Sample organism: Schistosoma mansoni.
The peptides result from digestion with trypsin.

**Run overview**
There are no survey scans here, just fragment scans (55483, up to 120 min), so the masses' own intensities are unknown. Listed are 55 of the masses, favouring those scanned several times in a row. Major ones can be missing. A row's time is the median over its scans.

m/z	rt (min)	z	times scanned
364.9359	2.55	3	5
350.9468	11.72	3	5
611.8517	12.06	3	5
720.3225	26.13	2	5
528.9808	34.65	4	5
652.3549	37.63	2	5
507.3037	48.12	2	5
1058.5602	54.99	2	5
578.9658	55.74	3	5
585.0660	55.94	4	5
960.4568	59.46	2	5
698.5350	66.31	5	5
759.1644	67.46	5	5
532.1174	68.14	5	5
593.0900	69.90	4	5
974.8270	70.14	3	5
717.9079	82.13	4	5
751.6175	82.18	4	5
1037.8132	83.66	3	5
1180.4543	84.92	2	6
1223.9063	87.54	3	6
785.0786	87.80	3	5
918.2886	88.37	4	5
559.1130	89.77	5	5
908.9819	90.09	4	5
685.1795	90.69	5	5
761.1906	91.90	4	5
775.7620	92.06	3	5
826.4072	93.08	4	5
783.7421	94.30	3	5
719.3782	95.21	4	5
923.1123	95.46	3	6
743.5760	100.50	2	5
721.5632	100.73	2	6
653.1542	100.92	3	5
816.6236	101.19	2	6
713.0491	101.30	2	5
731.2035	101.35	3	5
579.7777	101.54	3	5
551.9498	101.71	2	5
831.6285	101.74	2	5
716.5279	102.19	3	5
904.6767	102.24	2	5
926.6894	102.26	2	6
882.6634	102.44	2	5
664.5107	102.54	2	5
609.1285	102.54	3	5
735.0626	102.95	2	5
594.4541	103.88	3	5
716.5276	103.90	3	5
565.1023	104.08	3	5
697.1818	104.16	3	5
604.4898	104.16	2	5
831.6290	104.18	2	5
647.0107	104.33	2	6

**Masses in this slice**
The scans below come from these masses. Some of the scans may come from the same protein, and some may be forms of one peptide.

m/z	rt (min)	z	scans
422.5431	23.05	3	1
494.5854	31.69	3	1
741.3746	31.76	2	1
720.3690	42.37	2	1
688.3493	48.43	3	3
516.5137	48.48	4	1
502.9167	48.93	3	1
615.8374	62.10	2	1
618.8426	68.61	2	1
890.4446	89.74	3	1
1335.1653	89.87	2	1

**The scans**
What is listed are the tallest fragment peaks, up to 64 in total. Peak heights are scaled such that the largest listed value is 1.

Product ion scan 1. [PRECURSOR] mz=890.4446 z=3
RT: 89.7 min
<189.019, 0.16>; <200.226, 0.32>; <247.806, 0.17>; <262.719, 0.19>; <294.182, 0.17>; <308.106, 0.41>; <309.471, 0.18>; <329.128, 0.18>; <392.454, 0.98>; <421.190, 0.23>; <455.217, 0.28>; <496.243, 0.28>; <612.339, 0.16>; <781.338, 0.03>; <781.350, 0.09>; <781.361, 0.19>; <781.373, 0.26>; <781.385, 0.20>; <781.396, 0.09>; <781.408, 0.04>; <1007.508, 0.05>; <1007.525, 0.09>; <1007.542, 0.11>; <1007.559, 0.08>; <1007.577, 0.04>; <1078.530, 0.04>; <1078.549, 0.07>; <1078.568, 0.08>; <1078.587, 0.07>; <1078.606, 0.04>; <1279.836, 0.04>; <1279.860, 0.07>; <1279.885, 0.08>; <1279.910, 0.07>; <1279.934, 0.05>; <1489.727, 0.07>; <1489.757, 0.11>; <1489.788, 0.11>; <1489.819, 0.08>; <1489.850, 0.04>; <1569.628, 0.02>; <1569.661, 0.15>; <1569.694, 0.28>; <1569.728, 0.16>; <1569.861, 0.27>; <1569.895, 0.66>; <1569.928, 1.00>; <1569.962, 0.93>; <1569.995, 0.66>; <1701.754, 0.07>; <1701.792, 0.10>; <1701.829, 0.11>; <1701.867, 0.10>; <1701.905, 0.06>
Annotation:
y2	294.182
b2	308.106
b3	421.190
y4	496.243
y7	781.373
y9	1007.542
Rank 1: FC[Carbamidomethyl]ILVEGQPDIEFNLLGDISDFK
Reliability: 0.90
Competing matches: n/a
From: Rho GDP-dissociation inhibitor-related (G4VK76)

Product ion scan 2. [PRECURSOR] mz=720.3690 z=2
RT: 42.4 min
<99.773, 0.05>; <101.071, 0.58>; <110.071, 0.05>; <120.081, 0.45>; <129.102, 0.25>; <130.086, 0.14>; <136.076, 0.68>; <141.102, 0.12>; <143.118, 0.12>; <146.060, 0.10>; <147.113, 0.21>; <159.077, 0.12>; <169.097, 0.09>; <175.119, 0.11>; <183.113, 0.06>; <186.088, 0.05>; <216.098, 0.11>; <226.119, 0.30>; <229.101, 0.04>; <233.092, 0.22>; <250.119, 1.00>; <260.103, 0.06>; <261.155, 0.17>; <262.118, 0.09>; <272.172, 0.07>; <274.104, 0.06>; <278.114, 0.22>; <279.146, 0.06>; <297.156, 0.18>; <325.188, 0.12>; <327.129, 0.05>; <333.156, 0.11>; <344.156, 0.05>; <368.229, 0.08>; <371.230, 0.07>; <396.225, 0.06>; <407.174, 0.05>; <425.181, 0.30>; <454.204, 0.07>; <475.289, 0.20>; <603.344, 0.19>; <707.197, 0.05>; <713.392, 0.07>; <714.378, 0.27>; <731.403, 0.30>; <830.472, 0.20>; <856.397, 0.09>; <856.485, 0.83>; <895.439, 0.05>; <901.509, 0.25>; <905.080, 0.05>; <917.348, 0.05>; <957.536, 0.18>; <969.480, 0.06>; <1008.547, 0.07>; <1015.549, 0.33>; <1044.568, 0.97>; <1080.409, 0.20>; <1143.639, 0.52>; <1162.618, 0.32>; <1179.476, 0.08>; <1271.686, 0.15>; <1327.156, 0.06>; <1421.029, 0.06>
Annotation:
Imm-Q	101.071
Imm-F	120.081
y1-H2O	129.102
y1-NH3	130.086
Imm-Y	136.076
y1	147.113
internal NA	186.088
internal QS	216.098
a2	250.119
b2-H2O	260.103
internal FN	262.118
b2	278.114
internal FNA	333.156
internal QQS	344.156
y3-NH3	371.230
b3-H2O	407.174
b3	425.181
y4	475.289
y5	603.344
y6-H2O	713.392
y6-NH3	714.378
y6	731.403
y7	830.472
y8	901.509
y9	1015.549
y10	1162.618
Rank 1: NYFNAVQQSQIK
Reliability: 0.99
Competing matches: n/a
From: Ig-like domain-containing protein (A0A5K4ECL2)

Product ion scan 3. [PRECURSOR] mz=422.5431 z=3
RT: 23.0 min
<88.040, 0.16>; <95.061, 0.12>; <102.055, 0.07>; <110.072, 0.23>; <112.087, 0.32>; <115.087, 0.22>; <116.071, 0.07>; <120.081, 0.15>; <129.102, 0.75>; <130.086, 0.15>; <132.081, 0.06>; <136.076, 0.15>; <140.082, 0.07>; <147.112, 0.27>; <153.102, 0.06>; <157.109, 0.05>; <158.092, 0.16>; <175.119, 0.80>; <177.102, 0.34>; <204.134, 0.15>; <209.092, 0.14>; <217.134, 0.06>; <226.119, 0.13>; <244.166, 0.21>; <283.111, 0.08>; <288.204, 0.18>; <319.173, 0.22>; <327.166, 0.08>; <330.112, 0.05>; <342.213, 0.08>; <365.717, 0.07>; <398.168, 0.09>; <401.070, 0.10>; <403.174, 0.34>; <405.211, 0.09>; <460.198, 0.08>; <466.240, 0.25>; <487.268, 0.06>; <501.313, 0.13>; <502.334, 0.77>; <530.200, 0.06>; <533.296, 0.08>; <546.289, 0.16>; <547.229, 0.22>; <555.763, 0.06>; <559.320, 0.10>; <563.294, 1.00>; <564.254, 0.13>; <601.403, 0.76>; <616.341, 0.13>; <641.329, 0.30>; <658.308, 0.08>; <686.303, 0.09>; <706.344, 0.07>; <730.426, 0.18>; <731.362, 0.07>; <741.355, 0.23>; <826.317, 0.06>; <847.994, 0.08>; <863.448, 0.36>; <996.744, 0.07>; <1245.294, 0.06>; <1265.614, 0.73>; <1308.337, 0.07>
Annotation:
Imm-D	88.040
Imm-R-NH3	112.087
Imm-F	120.081
y1-H2O	157.109
y1-NH3	158.092
y1	175.119
y3	319.173
b3	403.174
b4	460.198
y4	466.240
b5-NH3	530.200
b5	547.229
y5	563.294
b6-NH3	686.303
y8	863.448
precursor	1265.614
Rank 1: RMDGSRPFGSR
Reliability: 0.99
Competing matches: n/a
From: Putative arginine/serine-rich splicing factor (G4VRU2)

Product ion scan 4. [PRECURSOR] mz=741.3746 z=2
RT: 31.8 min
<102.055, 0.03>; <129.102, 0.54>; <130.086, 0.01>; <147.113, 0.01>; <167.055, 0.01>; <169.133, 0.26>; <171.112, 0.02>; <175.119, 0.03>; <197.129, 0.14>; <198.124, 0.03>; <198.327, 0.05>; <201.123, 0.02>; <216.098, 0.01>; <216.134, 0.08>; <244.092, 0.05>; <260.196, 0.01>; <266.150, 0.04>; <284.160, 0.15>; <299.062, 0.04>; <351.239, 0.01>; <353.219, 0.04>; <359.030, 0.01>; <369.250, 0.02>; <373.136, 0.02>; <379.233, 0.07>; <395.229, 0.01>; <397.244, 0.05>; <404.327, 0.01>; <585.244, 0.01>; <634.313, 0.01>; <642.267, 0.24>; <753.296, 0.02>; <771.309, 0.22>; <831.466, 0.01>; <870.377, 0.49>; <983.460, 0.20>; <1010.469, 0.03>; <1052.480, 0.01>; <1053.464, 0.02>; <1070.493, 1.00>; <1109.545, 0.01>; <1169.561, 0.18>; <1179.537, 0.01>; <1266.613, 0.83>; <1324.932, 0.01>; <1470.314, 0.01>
Annotation:
Imm-E	102.055
internal PV-CO	169.133
y1	175.119
internal PV	197.129
b2-H2O	198.124
internal SI	201.123
b2	216.134
internal PVS-H2O	266.150
internal PVS	284.160
b4-NH3	395.229
internal PVSI	397.244
y4	585.244
y5	642.267
y6-H2O	753.296
y6	771.309
y7	870.377
y8	983.460
y9-H2O	1052.480
y9-NH3	1053.464
y9	1070.493
y10	1169.561
y11	1266.613
Rank 1: SKPVSIVEGC[Carbamidomethyl]SYR
Reliability: 0.99
Competing matches: n/a
From: Rho GDP-dissociation inhibitor-related (G4VK76)

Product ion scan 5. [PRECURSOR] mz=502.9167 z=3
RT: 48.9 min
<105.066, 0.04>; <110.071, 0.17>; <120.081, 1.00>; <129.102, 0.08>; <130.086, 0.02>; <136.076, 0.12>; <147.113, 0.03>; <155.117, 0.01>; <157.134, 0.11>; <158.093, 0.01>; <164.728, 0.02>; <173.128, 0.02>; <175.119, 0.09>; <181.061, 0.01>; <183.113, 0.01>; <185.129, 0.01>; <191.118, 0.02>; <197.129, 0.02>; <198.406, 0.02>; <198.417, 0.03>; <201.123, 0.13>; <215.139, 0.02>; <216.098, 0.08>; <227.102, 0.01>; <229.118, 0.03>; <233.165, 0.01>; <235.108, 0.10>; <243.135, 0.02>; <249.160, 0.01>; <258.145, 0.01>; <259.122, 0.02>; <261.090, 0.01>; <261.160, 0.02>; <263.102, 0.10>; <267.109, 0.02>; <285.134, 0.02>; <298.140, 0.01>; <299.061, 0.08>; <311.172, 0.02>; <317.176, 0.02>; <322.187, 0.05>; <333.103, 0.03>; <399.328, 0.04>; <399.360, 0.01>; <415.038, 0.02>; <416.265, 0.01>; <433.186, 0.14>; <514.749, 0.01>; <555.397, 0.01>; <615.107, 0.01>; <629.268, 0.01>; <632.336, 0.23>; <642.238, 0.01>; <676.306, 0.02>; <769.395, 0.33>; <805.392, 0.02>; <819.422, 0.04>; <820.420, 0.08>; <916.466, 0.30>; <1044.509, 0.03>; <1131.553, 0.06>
Annotation:
Imm-H	110.071
Imm-F	120.081
y1-NH3	158.093
internal LS-CO	173.128
y1	175.119
internal LS-H2O	183.113
internal LS	201.123
internal SQ	216.098
internal DL	229.118
a2	235.108
b2	263.102
internal HE	267.109
internal FH	285.134
y3	416.265
y5	632.336
y6	769.395
y7	916.466
y9	1131.553
Rank 1: FDLSQFHESQLR
Reliability: 0.99
Competing matches: n/a
From: Ig-like domain-containing protein (A0A5K4ECL2)

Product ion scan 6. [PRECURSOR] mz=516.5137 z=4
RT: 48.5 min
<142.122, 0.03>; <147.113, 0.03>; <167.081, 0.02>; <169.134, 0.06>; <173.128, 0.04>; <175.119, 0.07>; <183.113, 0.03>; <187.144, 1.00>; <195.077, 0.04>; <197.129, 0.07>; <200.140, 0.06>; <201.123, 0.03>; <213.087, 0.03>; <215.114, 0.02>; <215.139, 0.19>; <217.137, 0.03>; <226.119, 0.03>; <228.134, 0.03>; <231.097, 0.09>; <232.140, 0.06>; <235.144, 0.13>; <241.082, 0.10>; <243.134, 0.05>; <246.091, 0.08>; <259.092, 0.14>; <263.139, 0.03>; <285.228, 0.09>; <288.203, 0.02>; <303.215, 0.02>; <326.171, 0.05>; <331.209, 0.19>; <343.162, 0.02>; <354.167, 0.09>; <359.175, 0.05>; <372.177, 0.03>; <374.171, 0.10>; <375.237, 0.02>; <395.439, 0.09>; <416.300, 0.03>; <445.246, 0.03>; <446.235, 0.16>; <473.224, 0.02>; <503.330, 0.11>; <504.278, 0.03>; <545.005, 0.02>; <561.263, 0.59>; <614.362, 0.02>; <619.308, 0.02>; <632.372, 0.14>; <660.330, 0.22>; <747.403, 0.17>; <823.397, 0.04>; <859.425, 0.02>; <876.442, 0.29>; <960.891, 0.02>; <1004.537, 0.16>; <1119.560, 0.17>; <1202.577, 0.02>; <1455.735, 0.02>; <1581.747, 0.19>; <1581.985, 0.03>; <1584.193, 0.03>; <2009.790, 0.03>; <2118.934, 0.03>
Annotation:
y1	147.113
internal SL-CO	173.128
internal SL-H2O	183.113
a2	187.144
b2-H2O	197.129
y3-NH3²⁺	200.140
internal SL	201.123
b2	215.139
internal NL	228.134
internal EE-CO	231.097
internal EE-H2O	241.082
internal LE	243.134
internal MN	246.091
internal EE	259.092
y2	303.215
b3-H2O	326.171
internal NLD	343.162
internal LEE-H2O	354.167
internal IMN	359.175
internal LEE	372.177
y3	416.300
b4	473.224
y4	503.330
y5-H2O	614.362
y5	632.372
y6	747.403
y7	876.442
y8	1004.537
y9	1119.560
Rank 1: TLEEIMNLDKEDESLRK
Reliability: 0.99
Competing matches: n/a
From: Rho GDP-dissociation inhibitor-related (G4VK76)

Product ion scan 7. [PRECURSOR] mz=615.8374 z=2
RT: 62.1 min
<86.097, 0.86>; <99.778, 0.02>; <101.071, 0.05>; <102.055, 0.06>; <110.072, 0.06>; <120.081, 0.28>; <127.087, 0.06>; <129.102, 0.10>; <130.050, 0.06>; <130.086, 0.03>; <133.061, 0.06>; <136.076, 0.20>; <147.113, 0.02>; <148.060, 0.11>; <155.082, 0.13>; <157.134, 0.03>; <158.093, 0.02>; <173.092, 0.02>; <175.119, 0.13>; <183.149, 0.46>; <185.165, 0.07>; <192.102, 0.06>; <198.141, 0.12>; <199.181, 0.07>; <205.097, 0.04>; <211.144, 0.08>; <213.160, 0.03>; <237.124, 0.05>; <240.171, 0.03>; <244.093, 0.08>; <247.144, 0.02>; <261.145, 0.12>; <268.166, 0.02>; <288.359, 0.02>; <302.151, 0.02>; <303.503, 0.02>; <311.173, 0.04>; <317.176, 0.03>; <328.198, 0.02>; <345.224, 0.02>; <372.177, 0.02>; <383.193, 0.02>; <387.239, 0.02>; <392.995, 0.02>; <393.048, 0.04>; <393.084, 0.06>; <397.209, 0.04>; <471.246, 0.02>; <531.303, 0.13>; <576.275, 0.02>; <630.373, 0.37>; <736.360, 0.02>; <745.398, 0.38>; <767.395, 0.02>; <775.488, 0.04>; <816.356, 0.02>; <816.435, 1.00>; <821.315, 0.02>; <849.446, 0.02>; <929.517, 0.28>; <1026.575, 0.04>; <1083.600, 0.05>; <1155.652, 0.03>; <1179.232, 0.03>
Annotation:
Imm-L/I	86.097
Imm-F	120.081
internal GP-CO	127.087
internal GP	155.082
y1-NH3	158.093
y1	175.119
internal PI-CO	183.149
b2	205.097
internal PI	211.144
internal GPI	268.166
b3	302.151
y3-NH3	328.198
y3	345.224
internal PIAD	397.209
y4	531.303
y5	630.373
y6	745.398
y7	816.435
y8	929.517
y9	1026.575
y10	1083.600
Rank 1: FGPIADVWVAR
Reliability: 0.99
Competing matches: n/a
From: Putative arginine/serine-rich splicing factor (G4VRU2)

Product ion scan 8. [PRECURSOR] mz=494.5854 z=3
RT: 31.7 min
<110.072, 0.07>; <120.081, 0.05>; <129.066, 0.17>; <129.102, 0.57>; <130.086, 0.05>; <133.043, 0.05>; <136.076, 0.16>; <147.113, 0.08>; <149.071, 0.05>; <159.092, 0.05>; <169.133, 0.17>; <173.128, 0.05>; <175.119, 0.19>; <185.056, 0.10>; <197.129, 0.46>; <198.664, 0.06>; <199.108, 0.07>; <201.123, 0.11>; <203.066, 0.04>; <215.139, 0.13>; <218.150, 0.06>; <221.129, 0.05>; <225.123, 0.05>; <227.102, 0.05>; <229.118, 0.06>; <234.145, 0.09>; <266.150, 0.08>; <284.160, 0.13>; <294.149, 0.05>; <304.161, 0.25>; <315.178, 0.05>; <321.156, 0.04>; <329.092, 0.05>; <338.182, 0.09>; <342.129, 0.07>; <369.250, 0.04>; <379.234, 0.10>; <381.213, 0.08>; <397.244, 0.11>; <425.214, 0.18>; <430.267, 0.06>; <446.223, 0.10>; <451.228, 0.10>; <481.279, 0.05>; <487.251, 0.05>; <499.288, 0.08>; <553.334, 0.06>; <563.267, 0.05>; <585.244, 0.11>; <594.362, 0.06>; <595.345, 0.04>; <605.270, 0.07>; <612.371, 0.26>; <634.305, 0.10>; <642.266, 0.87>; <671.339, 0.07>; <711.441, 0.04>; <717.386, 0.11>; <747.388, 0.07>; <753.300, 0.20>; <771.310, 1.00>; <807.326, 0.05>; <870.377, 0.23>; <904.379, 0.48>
The same neutral mass as scan 4, in a different charge state and at about the same time. Recurring here: scan 4's y1, y4, y5, y6 and y7.
Annotation:
Imm-C(cam)	133.043
Imm-Y	136.076
internal PV-CO	169.133
internal SI-CO	173.128
y1	175.119
internal PV	197.129
b2-NH3	199.108
internal SI	201.123
internal VE	229.118
internal PVS-H2O	266.150
internal PVS	284.160
y2-NH3	321.156
y2	338.182
internal PVSI	397.244
y3	425.214
b5-H2O	481.279
b5	499.288
y4	585.244
b6-H2O	594.362
b6-NH3	595.345
b6	612.371
y5	642.266
b7	711.441
y6-H2O	753.300
y6	771.310
y7	870.377
Rank 1: SKPVSIVEGC[Carbamidomethyl]SYR
Reliability: 0.98
Competing matches: n/a
From: Rho GDP-dissociation inhibitor-related (G4VK76)

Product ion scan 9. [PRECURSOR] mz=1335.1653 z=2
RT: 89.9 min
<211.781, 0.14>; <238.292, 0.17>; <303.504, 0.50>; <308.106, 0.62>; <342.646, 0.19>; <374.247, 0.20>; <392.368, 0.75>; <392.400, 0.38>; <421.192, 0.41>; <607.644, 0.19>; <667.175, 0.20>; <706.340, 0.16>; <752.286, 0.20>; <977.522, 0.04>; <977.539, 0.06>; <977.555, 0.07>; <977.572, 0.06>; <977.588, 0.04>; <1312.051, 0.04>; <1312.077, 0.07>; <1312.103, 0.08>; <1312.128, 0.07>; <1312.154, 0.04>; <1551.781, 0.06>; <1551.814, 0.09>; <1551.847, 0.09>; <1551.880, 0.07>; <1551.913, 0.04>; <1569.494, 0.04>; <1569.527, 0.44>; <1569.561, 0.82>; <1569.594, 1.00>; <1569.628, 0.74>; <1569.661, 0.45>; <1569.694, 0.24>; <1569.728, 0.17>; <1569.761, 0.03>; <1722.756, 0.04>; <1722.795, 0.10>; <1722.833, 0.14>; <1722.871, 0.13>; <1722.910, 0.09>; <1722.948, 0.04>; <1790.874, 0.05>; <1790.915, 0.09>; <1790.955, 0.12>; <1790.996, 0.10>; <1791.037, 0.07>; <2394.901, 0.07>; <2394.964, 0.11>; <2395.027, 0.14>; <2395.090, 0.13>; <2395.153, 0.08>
Annotation:
b2	308.106
b3	421.192
y6-H2O	706.340
y15	1722.871
Rank 1: FC[Carbamidomethyl]ILVEGQPDIEFNLLGDISDFK
Reliability: 0.60
Competing matches: none of these 0.40
From: Rho GDP-dissociation inhibitor-related (G4VK76), if the peptide is right

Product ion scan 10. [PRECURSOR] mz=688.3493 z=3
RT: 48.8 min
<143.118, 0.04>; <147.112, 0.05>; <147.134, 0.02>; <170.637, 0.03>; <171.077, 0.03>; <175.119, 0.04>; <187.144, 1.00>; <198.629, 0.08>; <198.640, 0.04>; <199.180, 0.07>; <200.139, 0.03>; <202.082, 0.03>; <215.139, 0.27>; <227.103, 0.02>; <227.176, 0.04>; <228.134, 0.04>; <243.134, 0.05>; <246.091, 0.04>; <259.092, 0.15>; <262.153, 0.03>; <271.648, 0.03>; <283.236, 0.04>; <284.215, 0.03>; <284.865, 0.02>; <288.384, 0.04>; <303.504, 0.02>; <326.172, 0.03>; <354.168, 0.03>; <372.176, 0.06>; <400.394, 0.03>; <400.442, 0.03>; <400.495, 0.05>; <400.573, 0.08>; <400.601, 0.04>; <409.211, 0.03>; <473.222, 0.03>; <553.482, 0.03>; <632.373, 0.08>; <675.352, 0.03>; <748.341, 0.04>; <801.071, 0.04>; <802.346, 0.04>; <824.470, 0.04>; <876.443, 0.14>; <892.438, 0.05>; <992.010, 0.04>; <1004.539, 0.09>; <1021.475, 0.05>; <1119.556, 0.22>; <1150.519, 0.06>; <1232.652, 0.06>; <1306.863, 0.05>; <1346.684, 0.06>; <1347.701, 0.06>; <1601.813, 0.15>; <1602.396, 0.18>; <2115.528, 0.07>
The same neutral mass as scan 6, in a different charge state and at about the same time. Recurring here: scan 6's b2, b4, y1, y5, y7, y8 and y9.
Annotation:
y1	147.112
a2	187.144
y3-NH3²⁺	200.139
b2	215.139
internal NL	228.134
internal LE	243.134
internal MN	246.091
internal EE	259.092
b3-H2O	326.172
internal LEE-H2O	354.168
internal LEE	372.176
b4	473.222
y5	632.373
y7	876.443
y8	1004.539
y9	1119.556
y10	1232.652
y11	1346.684
Rank 1: TLEEIMNLDKEDESLRK
Reliability: 0.99
Competing matches: n/a
From: Rho GDP-dissociation inhibitor-related (G4VK76)

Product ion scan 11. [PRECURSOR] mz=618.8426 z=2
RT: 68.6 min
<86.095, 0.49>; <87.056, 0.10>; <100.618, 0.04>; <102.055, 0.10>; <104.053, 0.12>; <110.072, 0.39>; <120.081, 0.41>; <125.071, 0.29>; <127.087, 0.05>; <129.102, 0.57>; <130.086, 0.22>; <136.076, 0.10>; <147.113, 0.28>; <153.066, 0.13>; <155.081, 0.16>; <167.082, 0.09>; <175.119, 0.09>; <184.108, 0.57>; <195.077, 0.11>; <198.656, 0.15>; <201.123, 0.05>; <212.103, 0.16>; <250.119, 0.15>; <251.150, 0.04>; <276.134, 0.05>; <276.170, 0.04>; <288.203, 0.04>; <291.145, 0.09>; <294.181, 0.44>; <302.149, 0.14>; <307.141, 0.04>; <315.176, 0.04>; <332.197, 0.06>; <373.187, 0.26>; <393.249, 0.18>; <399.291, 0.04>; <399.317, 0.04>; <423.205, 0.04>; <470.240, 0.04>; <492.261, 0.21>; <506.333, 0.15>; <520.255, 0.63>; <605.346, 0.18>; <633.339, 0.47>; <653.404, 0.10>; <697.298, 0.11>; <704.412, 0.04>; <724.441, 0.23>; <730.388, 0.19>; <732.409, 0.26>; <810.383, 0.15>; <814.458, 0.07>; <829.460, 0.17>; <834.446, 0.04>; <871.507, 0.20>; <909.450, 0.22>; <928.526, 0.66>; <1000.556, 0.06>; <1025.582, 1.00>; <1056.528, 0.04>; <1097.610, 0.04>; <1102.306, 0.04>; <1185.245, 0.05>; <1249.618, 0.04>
Annotation:
Imm-L/I	86.095
a1	87.056
Imm-F	120.081
internal PG-CO	127.087
y1-H2O	129.102
y1-NH3	130.086
y1	147.113
internal PG	155.081
a2	184.108
b2-NH3	195.077
b2	212.103
internal GFA	276.134
y2-H2O	276.170
b3-H2O	291.145
y2	294.181
internal PGF	302.149
internal AFI	332.197
internal PGFA	373.187
y3	393.249
internal GFAF	423.205
internal PPGFA	470.240
y4	506.333
internal PGFAF	520.255
internal PGFAFI	633.339
y5	653.404
y6	724.441
y7	871.507
y8	928.526
y9	1025.582
Rank 1: NPPGFAFIVFK
Reliability: 0.99
Competing matches: n/a
From: Putative arginine/serine-rich splicing factor (G4VRU2)

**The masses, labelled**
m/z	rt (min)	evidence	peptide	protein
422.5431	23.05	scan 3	RMDGSRPFGSR	Putative arginine/serine-rich splicing factor (G4VRU2)
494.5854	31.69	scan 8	SKPVSIVEGC[Carbamidomethyl]SYR	Rho GDP-dissociation inhibitor-related (G4VK76)
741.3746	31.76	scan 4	SKPVSIVEGC[Carbamidomethyl]SYR	Rho GDP-dissociation inhibitor-related (G4VK76)
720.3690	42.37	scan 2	NYFNAVQQSQIK	Ig-like domain-containing protein (A0A5K4ECL2)
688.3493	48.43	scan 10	TLEEIMNLDKEDESLRK	Rho GDP-dissociation inhibitor-related (G4VK76)
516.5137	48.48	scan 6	TLEEIMNLDKEDESLRK	Rho GDP-dissociation inhibitor-related (G4VK76)
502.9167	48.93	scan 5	FDLSQFHESQLR	Ig-like domain-containing protein (A0A5K4ECL2)
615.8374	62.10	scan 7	FGPIADVWVAR	Putative arginine/serine-rich splicing factor (G4VRU2)
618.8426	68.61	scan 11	NPPGFAFIVFK	Putative arginine/serine-rich splicing factor (G4VRU2)
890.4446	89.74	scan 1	FC[Carbamidomethyl]ILVEGQPDIEFNLLGDISDFK	Rho GDP-dissociation inhibitor-related (G4VK76)
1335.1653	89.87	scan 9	FC[Carbamidomethyl]ILVEGQPDIEFNLLGDISDFK (uncertain)	Rho GDP-dissociation inhibitor-related (G4VK76), if the peptide is right

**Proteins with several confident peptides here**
- Scans 1, 4, 6, 8 and 10: 3 peptides of Rho GDP-dissociation inhibitor-related (G4VK76). These scans cover residues 26-42 and 71-106 of its 200 residues. Scan 9 may belong here too.
- Scans 2 and 5: 2 peptides of Ig-like domain-containing protein (A0A5K4ECL2). These scans cover residues 263-274 and 567-578 of its 848 residues.
- Scans 3, 7 and 11: 3 peptides of Putative arginine/serine-rich splicing factor (G4VRU2). These scans cover residues 34-55 and 66-76 of its 298 residues.